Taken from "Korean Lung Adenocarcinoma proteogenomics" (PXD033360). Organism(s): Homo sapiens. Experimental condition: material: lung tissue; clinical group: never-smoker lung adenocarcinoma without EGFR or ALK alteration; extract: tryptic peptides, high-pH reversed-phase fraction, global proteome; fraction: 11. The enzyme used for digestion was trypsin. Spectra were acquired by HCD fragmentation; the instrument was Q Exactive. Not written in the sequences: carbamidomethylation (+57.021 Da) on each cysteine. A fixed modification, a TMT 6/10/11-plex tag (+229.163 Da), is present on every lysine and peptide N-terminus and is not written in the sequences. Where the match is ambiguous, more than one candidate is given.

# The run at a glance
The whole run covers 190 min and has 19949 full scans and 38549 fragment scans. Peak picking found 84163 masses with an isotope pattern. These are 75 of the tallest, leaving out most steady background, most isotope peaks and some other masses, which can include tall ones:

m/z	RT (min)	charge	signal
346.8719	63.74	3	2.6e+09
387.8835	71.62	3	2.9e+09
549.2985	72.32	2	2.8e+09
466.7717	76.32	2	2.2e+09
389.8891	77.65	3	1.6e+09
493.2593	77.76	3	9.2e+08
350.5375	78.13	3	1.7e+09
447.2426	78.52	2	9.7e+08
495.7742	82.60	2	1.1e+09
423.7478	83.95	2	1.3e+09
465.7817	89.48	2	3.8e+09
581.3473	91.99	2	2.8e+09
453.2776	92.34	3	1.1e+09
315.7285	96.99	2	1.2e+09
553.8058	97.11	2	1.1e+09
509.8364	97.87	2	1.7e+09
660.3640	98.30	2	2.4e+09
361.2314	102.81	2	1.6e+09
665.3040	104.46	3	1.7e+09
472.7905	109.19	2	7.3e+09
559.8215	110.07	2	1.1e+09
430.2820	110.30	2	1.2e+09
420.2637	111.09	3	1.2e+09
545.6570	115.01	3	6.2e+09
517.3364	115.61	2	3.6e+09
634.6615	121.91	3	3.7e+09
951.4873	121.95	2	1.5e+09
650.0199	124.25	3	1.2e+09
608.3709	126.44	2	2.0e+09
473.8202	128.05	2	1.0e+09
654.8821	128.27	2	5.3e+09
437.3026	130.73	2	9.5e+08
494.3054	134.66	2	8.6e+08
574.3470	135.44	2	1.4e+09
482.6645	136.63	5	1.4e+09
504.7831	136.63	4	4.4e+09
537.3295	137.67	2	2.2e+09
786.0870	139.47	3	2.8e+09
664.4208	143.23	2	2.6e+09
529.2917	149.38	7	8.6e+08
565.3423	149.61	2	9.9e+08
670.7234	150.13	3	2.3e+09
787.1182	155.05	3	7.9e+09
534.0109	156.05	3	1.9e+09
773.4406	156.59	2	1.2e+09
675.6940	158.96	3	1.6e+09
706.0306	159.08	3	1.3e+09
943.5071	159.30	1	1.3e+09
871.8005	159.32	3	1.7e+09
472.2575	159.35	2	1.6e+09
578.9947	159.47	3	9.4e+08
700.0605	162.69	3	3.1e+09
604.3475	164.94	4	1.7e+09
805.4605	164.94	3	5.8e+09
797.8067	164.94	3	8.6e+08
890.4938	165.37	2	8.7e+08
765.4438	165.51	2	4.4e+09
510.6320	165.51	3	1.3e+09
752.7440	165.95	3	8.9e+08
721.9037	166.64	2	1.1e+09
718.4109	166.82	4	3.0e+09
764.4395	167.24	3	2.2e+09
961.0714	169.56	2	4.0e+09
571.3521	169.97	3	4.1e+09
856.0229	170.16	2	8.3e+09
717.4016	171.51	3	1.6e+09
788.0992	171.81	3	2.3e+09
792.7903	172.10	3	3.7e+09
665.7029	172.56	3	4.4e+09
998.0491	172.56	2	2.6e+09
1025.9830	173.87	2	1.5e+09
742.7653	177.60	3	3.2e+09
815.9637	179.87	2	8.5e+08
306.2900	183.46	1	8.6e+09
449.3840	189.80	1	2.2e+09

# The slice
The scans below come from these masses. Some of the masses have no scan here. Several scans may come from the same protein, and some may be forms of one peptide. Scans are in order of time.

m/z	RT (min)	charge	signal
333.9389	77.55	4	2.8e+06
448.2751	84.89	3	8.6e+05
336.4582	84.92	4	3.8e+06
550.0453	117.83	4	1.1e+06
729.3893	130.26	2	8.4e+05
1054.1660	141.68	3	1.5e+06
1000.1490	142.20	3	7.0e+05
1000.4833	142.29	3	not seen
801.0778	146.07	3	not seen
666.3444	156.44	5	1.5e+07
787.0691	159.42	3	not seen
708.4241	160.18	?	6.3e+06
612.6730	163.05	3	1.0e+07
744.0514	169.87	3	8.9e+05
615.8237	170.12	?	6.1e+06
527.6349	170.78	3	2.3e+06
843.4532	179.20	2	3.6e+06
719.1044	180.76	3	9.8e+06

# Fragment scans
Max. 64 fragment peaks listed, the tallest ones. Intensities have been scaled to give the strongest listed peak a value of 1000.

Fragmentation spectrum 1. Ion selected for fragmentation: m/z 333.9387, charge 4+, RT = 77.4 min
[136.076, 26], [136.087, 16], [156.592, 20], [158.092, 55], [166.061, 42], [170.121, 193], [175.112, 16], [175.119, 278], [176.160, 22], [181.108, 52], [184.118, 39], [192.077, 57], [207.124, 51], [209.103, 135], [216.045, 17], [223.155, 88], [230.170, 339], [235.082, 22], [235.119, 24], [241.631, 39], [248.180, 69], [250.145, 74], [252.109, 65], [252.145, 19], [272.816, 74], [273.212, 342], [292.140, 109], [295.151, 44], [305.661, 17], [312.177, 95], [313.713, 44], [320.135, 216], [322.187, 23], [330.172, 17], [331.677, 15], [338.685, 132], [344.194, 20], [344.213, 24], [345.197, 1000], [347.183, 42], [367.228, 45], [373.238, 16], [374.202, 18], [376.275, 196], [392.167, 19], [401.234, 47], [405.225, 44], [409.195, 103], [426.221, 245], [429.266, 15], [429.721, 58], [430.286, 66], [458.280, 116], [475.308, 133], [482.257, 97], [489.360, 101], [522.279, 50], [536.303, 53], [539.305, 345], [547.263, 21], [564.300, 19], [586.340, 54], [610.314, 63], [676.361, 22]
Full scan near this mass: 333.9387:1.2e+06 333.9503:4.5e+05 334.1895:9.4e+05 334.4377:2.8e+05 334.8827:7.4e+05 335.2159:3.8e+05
Explained peaks:
ion	m/z
y2²⁺	156.592
y1-NH3	158.092
y1	175.119
int(AH-CO)	181.108
int(AH)	209.103
tag ion	230.170
int(NH)	252.109
y2-NH3	295.151
y2	312.177
int(AHI)	322.187
y5-NH3²⁺	330.172
y5²⁺	338.685
b1	345.197
y6²⁺	374.202
y3-NH3	409.195
y3	426.221
y7-NH3²⁺	429.721
a2	430.286
b2	458.280
y4-NH3	522.279
y4	539.305
b3	586.340
y5	676.361
Hits:
- DLQAHINHR [0.99]
From: E3 ubiquitin-protein ligase Hakai (CBLL1, Q75N03)

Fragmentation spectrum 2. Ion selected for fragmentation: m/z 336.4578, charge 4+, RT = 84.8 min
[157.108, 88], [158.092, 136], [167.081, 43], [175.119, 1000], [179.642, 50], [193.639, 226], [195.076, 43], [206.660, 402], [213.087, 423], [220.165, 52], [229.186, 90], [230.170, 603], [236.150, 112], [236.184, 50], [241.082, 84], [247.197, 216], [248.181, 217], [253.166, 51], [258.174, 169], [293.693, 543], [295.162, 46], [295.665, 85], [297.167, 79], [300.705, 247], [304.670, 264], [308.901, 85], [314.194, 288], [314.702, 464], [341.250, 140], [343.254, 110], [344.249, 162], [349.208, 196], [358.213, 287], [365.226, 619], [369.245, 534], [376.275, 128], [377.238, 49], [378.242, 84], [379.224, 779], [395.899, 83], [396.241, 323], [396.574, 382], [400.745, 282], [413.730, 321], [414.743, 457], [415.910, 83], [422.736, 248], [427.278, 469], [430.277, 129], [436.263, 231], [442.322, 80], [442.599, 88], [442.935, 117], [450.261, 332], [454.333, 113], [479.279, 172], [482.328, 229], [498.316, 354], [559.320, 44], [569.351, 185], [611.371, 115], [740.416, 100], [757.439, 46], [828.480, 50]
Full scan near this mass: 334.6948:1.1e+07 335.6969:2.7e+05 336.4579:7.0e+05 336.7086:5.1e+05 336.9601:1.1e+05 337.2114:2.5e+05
Explained peaks:
ion	m/z
y1-H2O	157.108
y1-NH3	158.092
y1	175.119
b1²⁺	193.639
tag ion	230.170
y4²⁺	258.174
y5²⁺	293.693
y2-NH3	314.194
b3²⁺	314.702
y6-H2O²⁺	349.208
y6²⁺	358.213
b4²⁺	379.224
y7-H2O²⁺	413.730
b5²⁺	414.743
y7²⁺	422.736
y3-NH3	427.278
b6²⁺	450.261
y8²⁺	479.279
b2-NH3	482.328
y4-NH3	498.316
y5-NH3	569.351
b3-NH3	611.371
b4-NH3	740.416
b4	757.439
b5	828.480
Hits:
- RLEEAALRR [0.99]
From: PAT complex subunit CCDC47 (CCDC47, Q96A33)

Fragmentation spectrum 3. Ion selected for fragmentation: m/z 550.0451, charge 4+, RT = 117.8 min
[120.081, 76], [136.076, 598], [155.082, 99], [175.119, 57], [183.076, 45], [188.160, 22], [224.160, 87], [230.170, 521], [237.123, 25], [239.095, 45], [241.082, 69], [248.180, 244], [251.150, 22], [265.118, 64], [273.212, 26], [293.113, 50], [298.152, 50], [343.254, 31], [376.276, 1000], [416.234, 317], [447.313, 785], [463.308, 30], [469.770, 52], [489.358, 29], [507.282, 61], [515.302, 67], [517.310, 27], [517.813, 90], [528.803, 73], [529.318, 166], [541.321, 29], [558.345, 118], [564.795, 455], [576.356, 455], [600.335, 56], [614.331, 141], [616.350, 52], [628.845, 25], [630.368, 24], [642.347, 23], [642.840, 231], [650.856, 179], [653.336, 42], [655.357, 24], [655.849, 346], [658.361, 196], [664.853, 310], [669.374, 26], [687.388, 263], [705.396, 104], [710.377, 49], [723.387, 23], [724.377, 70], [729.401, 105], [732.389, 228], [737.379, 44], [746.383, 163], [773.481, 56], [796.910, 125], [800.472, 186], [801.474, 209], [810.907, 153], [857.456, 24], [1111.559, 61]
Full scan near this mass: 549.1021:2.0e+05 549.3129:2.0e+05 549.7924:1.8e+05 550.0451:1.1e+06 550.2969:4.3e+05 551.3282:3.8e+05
Explained peaks:
ion	m/z
Imm-Y	136.076
y2²⁺	224.160
tag ion	230.170
int(TY-CO)	237.123
int(TY)	265.118
a1	273.212
int(YE)	293.113
y1	376.276
b2	416.234
y2	447.313
b7²⁺	507.282
b3	529.318
y3-H2O	558.345
b8²⁺	564.795
y3	576.356
b9²⁺	614.331
a4	630.368
b10-H2O²⁺	655.849
b4	658.361
b10²⁺	664.853
y4-H2O	687.388
y4	705.396
b5	729.401
b11-H2O²⁺	737.379
b11²⁺	746.383
b12²⁺	810.907
b6	857.456
b8-NH3	1111.559
Hits:
- ADLEAQRDVTYEEAK with an M+1 precursor [0.99]
From: Ras-related protein Rab-14 (RAB14, P61106)

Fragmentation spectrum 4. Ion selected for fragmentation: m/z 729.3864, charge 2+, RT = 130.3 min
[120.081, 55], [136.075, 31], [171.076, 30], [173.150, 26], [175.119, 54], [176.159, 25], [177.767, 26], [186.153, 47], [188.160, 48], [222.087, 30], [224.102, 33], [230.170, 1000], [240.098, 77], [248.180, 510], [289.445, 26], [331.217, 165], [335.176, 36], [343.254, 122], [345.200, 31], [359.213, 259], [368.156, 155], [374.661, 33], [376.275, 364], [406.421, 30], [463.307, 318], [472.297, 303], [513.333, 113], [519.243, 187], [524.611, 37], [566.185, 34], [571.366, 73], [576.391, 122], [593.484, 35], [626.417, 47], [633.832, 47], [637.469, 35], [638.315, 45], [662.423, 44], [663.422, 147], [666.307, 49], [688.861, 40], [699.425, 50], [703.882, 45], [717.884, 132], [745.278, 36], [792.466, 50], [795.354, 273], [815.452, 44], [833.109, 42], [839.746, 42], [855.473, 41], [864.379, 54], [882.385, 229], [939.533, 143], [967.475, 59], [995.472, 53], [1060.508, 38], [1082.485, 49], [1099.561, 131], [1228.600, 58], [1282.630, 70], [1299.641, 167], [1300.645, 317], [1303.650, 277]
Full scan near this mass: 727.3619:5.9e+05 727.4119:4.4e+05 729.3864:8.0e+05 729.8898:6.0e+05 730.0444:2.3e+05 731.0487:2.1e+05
Explained peaks:
ion	m/z
Imm-F	120.081
tag ion	230.170
a1	331.217
b1	359.213
y1	376.275
y2	463.307
b2	519.243
y3	576.391
a3	638.315
y4	663.422
b3	666.307
y5	792.466
b4	795.354
b5-H2O	864.379
b5	882.385
y6	939.533
a6	967.475
b6	995.472
y7	1099.561
Hits:
- ECFESLSK [0.99]
From: DNA mismatch repair protein Mlh1 (MLH1, P40692)

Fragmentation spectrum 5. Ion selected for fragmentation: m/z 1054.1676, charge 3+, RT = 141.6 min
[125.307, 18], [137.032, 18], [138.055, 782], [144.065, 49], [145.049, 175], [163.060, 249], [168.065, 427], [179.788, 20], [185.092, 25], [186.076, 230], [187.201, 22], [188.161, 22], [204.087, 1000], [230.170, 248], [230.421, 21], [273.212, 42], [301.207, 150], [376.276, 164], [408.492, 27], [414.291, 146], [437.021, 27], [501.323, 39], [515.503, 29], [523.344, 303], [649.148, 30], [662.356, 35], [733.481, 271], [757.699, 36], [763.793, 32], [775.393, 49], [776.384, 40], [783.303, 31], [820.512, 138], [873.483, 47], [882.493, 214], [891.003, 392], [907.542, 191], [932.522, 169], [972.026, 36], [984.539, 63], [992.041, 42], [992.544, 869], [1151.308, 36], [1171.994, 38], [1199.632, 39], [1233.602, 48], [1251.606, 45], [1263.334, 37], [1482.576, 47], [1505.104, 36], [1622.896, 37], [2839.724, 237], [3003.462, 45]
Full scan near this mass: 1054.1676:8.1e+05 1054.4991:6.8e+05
Explained peaks:
ion	m/z
oxonium HexNAc fragment	138.055
oxonium HexNAc fragment	144.065
oxonium HexNAc-2H2O	168.065
int(SP)	185.092
oxonium HexNAc-H2O	186.076
oxonium HexNAc	204.087
tag ion	230.170
a1	273.212
b1	301.207
y1	376.276
b2	414.291
b3	501.323
y2	523.344
y4	733.481
b5	775.393
y5	820.512
Y0²⁺	891.003
y6	907.542
Y1²⁺	992.544
Hits:
- ALSCN(HexNAc2Hex6)VSSPIFK with an M+1 precursor [0.90]
From: Integrin alpha-L (ITGAL, P20701)

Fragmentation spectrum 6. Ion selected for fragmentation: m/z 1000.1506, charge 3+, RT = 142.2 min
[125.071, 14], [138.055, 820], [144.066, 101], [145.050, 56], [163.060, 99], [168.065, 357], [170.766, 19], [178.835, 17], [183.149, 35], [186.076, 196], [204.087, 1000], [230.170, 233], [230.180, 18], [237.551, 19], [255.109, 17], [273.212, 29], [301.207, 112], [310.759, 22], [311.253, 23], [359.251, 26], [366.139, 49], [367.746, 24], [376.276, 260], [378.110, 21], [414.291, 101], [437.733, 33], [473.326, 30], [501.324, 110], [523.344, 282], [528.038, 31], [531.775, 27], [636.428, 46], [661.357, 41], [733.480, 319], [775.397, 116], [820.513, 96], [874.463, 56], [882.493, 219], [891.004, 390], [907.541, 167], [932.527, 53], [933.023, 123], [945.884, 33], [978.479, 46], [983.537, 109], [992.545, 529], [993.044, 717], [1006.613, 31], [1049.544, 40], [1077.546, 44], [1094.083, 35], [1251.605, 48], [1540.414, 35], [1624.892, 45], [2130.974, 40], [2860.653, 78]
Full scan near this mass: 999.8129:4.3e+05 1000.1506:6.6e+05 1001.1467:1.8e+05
Explained peaks:
ion	m/z
oxonium HexNAc fragment	138.055
oxonium HexNAc fragment	144.066
oxonium HexNAc-2H2O	168.065
oxonium HexNAc-H2O	186.076
oxonium HexNAc	204.087
tag ion	230.170
a1	273.212
b1	301.207
y1-NH3	359.251
oxonium HexHexNAc	366.139
y1	376.276
b2	414.291
a3	473.326
b3	501.324
y2	523.344
y3	636.428
b4	661.357
y4	733.480
b5	775.397
y5	820.513
b6	874.463
Y0²⁺	891.004
y6	907.541
Y1²⁺	992.545
Y1²⁺+i	993.044
y7	1006.613
Y2²⁺	1094.083
Hits:
- ALSCN(HexNAc2Hex5)VSSPIFK with an M+1 precursor [0.90]
From: Integrin alpha-L (ITGAL, P20701)

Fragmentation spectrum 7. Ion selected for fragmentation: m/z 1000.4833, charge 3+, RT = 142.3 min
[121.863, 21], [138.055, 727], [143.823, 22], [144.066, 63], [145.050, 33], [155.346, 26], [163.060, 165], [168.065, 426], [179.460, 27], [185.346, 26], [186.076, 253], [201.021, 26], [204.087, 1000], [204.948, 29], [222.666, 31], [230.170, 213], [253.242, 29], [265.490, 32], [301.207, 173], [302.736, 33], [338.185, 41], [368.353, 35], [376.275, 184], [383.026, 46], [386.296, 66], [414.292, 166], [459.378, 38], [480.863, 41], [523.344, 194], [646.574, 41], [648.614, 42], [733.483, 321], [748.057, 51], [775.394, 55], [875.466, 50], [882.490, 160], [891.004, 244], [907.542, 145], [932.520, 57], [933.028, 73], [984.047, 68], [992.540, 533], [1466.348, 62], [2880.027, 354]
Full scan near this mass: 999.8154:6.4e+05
Explained peaks:
ion	m/z
oxonium HexNAc fragment	138.055
oxonium HexNAc fragment	144.066
oxonium HexNAc-2H2O	168.065
oxonium HexNAc-H2O	186.076
oxonium HexNAc	204.087
tag ion	230.170
b1	301.207
y1	376.275
a2	386.296
b2	414.292
y2	523.344
y4	733.483
b5	775.394
Y0²⁺	891.004
y6	907.542
Y1²⁺	992.540
Hits:
- ALSCN(HexNAc2Hex5)VSSPIFK with an M+2 precursor [0.90]
From: Integrin alpha-L (ITGAL, P20701)

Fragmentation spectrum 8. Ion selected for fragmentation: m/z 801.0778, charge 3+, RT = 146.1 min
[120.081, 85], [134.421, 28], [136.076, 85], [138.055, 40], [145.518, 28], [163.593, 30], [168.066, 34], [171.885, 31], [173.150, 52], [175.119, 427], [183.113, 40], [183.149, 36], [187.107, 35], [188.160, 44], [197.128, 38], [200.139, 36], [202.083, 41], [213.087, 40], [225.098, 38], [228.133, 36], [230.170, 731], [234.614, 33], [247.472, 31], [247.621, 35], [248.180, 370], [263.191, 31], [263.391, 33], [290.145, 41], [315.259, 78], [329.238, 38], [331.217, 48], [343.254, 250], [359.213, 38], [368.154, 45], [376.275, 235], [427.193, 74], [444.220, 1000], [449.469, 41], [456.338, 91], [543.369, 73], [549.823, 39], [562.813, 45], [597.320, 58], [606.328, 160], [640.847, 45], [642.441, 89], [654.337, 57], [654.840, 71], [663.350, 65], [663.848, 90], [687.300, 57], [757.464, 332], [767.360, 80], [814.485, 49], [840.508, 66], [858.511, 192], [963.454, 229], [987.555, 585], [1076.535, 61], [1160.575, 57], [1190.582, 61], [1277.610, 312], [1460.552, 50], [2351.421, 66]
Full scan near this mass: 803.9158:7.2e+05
Explained peaks:
ion	m/z
Imm-Y	136.076
y1	175.119
int(SV)	187.107
int(NI-CO)	200.139
int(SN)	202.083
int(PD)	213.087
int(HS)	225.098
int(NI)	228.133
tag ion	230.170
y2	290.145
a1	315.259
b1	343.254
int(TEH)	368.154
y4-NH3	427.193
y4	444.220
b2	456.338
b3	543.369
b8²⁺	562.813
b9-H2O²⁺	597.320
b9²⁺	606.328
b4	642.441
b10-H2O²⁺	654.337
b10-NH3²⁺	654.840
b10²⁺	663.350
b10²⁺+i	663.848
y6	687.300
b5	757.464
b6-H2O	840.508
b6	858.511
y8	963.454
b7	987.555
y9	1076.535
y10	1190.582
y11	1277.610
Hits:
- LISVDTEHSNIYLQN(deam)GPDR [0.98]
From: Ceruloplasmin (CP, P00450)

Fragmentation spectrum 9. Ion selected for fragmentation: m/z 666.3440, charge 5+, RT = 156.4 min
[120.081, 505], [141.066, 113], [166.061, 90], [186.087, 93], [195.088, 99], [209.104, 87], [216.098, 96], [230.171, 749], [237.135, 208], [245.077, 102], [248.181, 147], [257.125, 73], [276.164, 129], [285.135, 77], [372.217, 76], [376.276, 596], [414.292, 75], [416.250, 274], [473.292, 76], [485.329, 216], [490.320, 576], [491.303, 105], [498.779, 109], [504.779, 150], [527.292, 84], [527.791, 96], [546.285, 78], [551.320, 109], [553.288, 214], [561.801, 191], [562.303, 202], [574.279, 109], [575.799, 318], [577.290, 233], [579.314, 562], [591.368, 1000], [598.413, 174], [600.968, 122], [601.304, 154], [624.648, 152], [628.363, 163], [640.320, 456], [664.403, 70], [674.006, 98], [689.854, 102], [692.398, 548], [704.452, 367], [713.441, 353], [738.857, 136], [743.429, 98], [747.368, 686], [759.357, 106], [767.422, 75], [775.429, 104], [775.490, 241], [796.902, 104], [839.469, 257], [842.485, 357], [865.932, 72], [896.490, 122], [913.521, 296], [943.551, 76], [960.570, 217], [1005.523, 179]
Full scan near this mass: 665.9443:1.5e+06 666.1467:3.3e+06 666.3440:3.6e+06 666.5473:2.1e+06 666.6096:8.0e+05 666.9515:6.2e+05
Explained peaks:
ion	m/z
Imm-F	120.081
int(GQ)	186.087
int(HG)	195.088
int(HA)	209.104
int(TN)	216.098
tag ion	230.171
int(VH)	237.135
int(GQA)	257.125
int(FH)	285.135
y1	376.276
b1	416.250
y2-NH3	473.292
y2	490.320
a2	551.320
b2	579.314
y3	591.368
a3	664.403
b3	692.398
y4	704.452
y12²⁺	767.422
y5	775.490
b4	839.469
b5	896.490
y7-NH3	943.551
y7	960.570
Hits:
- WYLFGM(ox)GNEVDVHAAFFHGQALTNK with an M+1 precursor [0.95]
From: Ceruloplasmin (CP, P00450)

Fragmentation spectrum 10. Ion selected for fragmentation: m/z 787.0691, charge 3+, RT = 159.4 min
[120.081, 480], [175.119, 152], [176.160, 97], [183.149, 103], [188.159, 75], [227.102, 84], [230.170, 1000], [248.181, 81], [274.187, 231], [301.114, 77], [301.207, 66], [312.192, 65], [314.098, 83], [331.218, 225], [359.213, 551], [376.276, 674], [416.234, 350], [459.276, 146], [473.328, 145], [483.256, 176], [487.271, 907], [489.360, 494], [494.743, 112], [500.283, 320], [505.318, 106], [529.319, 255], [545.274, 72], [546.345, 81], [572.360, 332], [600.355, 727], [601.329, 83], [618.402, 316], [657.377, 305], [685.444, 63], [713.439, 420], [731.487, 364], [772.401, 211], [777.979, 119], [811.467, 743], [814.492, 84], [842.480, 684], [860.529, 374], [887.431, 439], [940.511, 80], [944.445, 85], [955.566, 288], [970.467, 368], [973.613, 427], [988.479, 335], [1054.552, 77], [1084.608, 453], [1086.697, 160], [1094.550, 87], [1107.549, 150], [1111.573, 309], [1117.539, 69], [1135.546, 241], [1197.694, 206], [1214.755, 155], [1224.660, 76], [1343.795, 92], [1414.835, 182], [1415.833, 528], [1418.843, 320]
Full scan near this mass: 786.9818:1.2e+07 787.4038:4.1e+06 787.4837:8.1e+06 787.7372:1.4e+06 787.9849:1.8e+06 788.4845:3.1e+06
Explained peaks:
ion	m/z
Imm-F	120.081
y1	175.119
tag ion	230.170
y2	274.187
int(GNE)	301.114
b1	301.207
int(PLT)	312.192
b2	416.234
y4-NH3	483.256
y4	500.283
b3	529.319
y5	601.329
b4	657.377
b5	772.401
y7	811.467
b6	887.431
y8	940.511
b7-H2O	970.467
b7	988.479
y9	1054.552
y10-NH3	1094.550
a8	1107.549
y10	1111.573
b8-H2O	1117.539
b8	1135.546
y11	1224.660
Hits:
- ADLQDDTFIGNEPLTPEVR [0.99]
From: Integrin alpha-L (ITGAL, P20701)

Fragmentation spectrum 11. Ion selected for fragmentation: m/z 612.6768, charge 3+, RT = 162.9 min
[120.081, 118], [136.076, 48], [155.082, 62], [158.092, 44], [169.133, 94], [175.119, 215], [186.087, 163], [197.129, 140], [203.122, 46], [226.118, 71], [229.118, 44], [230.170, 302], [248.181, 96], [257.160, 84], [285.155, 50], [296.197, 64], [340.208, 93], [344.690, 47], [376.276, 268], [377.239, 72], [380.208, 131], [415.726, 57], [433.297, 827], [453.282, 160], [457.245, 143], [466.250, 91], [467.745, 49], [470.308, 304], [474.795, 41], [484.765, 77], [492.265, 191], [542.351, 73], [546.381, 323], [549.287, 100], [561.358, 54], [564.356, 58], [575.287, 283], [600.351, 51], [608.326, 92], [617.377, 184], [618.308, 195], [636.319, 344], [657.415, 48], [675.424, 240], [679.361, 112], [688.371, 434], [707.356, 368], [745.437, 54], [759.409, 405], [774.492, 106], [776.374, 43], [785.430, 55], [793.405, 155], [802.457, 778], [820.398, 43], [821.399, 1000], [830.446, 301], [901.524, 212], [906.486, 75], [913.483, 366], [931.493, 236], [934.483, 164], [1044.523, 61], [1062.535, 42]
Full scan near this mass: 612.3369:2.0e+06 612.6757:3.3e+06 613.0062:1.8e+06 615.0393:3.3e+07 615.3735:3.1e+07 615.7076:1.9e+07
Explained peaks:
ion	m/z
tag ion	230.170
y1	376.276
y2	433.297
y3	546.381
b3	575.287
y4-H2O	657.415
y4	675.424
b4	688.371
b5	759.409
y5	774.492
b6	830.446
b7-H2O	913.483
b7	931.493
b8-H2O	1044.523
b8	1062.535
Hits:
- DTELAATMVELGK [0.99]
From: PDZ domain-containing protein GIPC1 (GIPC1, O14908)

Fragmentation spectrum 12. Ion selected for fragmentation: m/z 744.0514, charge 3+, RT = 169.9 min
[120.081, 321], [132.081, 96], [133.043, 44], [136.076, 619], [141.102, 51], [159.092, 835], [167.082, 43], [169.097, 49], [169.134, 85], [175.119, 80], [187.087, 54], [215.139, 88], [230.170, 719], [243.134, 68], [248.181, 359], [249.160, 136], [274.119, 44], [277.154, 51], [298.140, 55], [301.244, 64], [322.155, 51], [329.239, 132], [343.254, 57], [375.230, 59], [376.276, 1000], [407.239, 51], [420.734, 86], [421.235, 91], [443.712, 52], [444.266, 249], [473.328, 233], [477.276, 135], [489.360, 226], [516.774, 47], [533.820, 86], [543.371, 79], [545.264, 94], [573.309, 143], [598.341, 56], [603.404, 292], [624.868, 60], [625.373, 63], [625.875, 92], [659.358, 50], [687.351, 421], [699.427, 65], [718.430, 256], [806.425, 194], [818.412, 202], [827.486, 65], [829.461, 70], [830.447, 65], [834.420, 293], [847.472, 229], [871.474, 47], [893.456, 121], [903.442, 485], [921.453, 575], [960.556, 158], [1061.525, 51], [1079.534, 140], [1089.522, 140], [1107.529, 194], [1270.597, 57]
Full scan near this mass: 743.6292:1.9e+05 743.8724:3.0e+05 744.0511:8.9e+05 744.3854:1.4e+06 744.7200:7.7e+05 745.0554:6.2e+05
Explained peaks:
ion	m/z
Imm-F	120.081
Imm-Y	136.076
Imm-W	159.092
int(LE-CO)	215.139
tag ion	230.170
int(LE)	243.134
int(YL-CO)	249.160
int(SW)	274.119
int(YL)	277.154
a1	301.244
b1	329.239
y1	376.276
b2	444.266
y2	489.360
b3	573.309
y3	603.404
a4	659.358
b4	687.351
y4	718.430
a5	806.425
y5-H2O	829.461
y5-NH3	830.447
b5	834.420
y5	847.472
a6	893.456
b6-H2O	903.442
b6	921.453
y6	960.556
a7	1079.534
b7-H2O	1089.522
b7	1107.529
b8	1270.597
Hits:
- VDENFSWYLEDNIK [0.99]
From: Ceruloplasmin (CP, P00450)

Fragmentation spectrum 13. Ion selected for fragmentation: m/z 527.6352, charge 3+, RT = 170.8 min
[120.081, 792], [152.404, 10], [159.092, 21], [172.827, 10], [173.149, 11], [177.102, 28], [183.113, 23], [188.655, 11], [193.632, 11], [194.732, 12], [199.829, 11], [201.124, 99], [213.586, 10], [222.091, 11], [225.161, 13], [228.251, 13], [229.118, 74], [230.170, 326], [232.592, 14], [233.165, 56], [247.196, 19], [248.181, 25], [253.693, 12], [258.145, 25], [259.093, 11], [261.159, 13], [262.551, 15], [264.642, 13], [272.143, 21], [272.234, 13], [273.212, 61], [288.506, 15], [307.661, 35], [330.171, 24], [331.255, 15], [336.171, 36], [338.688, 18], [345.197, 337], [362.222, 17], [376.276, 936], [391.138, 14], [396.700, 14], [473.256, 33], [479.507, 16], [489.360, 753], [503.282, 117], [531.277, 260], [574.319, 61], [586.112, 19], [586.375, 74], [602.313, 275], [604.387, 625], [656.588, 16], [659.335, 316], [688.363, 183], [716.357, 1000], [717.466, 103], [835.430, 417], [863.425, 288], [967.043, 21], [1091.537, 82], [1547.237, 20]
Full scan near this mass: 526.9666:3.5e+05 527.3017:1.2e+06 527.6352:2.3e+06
Explained peaks:
ion	m/z
Imm-F	120.081
Imm-W	159.092
int(LD-CO)	201.124
int(LD)	229.118
tag ion	230.170
int(FL-CO)	233.165
int(FL)	261.159
b1	345.197
y1	376.276
y2	489.360
a2	503.282
b2	531.277
a3	574.319
y3-H2O	586.375
b3	602.313
y3	604.387
b4	659.335
a5	688.363
b5	716.357
y4	717.466
a6	835.430
b6	863.425
b8	1091.537
Hits:
- DWAGGFLDLK with an M+1 precursor [0.99]
From: Integrin alpha-L (ITGAL, P20701)

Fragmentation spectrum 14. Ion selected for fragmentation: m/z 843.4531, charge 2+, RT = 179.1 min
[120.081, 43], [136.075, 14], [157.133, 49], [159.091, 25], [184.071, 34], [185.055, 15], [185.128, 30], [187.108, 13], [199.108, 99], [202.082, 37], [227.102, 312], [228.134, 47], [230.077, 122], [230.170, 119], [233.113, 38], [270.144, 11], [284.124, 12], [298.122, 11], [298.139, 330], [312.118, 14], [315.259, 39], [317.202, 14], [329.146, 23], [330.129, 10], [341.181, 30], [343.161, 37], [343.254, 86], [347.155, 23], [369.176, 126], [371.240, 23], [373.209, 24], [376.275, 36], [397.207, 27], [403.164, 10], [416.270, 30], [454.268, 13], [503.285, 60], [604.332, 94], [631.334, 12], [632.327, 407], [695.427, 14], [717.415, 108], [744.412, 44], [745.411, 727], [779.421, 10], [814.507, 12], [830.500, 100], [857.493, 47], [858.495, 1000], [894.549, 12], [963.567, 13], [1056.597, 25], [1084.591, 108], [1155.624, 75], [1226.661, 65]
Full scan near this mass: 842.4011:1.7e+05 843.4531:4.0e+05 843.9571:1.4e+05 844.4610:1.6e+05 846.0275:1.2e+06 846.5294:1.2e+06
Explained peaks:
ion	m/z
int(AI-CO)	157.133
int(AI)	185.128
int(PE-CO)	199.108
int(ND-CO)	202.082
int(PE)	227.102
int(IN)	228.134
int(ND)	230.077
tag ion	230.170
y2	233.113
int(PEA)	298.139
a1	315.259
y3-H2O	329.146
y3-NH3	330.129
int(IND)	343.161
b1	343.254
y3	347.155
int(PEAA)	369.176
int(CEL)	403.164
b2	503.285
a3	604.332
b3	632.327
a4	717.415
b4	745.411
a5	830.500
b5	858.495
a7	1056.597
b7	1084.591
b8	1155.624
b9	1226.661
Hits:
- ICELLPEAAINDV [0.99]
From: Importin subunit beta-1 (KPNB1, Q14974)

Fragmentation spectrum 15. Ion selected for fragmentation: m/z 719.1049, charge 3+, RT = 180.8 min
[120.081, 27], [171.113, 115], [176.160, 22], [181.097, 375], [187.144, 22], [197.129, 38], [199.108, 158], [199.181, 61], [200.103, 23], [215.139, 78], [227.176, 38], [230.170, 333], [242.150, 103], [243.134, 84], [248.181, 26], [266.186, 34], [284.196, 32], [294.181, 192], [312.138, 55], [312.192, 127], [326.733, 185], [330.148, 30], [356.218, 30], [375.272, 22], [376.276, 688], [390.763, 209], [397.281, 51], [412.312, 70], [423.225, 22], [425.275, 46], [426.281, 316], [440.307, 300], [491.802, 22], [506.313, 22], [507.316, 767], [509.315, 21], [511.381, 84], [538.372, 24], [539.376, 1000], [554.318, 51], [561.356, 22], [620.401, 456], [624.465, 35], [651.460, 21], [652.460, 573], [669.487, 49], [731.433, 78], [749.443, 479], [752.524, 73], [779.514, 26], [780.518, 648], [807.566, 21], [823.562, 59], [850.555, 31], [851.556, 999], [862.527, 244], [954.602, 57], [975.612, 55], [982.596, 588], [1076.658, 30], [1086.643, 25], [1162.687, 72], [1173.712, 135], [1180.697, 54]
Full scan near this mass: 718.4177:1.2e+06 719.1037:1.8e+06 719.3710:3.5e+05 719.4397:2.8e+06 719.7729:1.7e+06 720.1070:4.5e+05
Explained peaks:
ion	m/z
int(PT-CO)	171.113
int(PT-H2O)	181.097
int(TL-CO)	187.144
int(TL-H2O)	197.129
int(PT)	199.108
int(LI-CO)	199.181
int(QA)	200.103
int(TL)	215.139
int(LI)	227.176
tag ion	230.170
int(IQ)	242.150
int(IE)	243.134
int(PTL-H2O)	294.181
int(MPT-H2O)	312.138
int(PTL)	312.192
int(MPT)	330.148
int(LIE)	356.218
y1	376.276
a2	412.312
int(PTLI)	425.275
b2	440.307
y2	507.316
a3	511.381
b3	539.376
int(PTLIE)	554.318
y3	620.401
a4	624.465
b4	652.460
y4-H2O	731.433
y4	749.443
a5	752.524
b5	780.518
a6	823.562
b6	851.556
y5	862.527
a7	954.602
y6	975.612
b7	982.596
y7	1076.658
b9-H2O	1162.687
y8	1173.712
b9	1180.697
Hits:
- PLVIQAMPTLIELMK [0.99]
From: Importin subunit beta-1 (KPNB1, Q14974)

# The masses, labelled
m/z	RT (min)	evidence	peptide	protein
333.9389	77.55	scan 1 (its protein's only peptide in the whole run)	DLQAHINHR	CBLL1 (rests on one peptide)
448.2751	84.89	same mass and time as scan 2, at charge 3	RLEEAALRR	CCDC47
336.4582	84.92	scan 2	RLEEAALRR	CCDC47
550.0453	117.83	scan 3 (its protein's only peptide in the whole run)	ADLEAQRDVTYEEAK with an M+1 precursor	RAB14 (rests on one peptide)
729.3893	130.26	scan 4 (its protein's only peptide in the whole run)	ECFESLSK	MLH1 (rests on one peptide)
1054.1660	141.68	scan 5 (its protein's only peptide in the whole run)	ALSCN(HexNAc2Hex6)VSSPIFK with an M+1 precursor	ITGAL (rests on one peptide)
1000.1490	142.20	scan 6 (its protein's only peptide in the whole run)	ALSCN(HexNAc2Hex5)VSSPIFK with an M+1 precursor	ITGAL (rests on one peptide)
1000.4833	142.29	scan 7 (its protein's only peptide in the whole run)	ALSCN(HexNAc2Hex5)VSSPIFK with an M+2 precursor	ITGAL (rests on one peptide)
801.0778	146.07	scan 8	LISVDTEHSNIYLQN(deam)GPDR	CP
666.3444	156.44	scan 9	WYLFGM(ox)GNEVDVHAAFFHGQALTNK with an M+1 precursor	CP
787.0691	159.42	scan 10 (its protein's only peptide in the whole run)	ADLQDDTFIGNEPLTPEVR	ITGAL (rests on one peptide)
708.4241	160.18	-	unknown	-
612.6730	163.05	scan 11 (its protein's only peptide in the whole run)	DTELAATMVELGK	GIPC1 (rests on one peptide)
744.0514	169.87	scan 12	VDENFSWYLEDNIK	CP
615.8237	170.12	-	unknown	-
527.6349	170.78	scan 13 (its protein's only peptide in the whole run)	DWAGGFLDLK with an M+1 precursor	ITGAL (rests on one peptide)
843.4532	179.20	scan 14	ICELLPEAAINDV	KPNB1
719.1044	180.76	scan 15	PLVIQAMPTLIELMK	KPNB1

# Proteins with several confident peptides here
- Scans 5, 6, 7, 10 and 13: 3 peptides of Integrin alpha-L (ITGAL, P20701). These scans cover residues 372-400 and 858-869 of its 1170 residues.
- Scans 8, 9 and 12: 3 peptides of Ceruloplasmin (CP, P00450). These scans cover residues 44-62, 224-237 and 283-307 of its 1065 residues.
- Scans 14 and 15: 2 peptides of Importin subunit beta-1 (KPNB1, Q14974). These scans cover residues 404-418 and 435-447 of its 876 residues.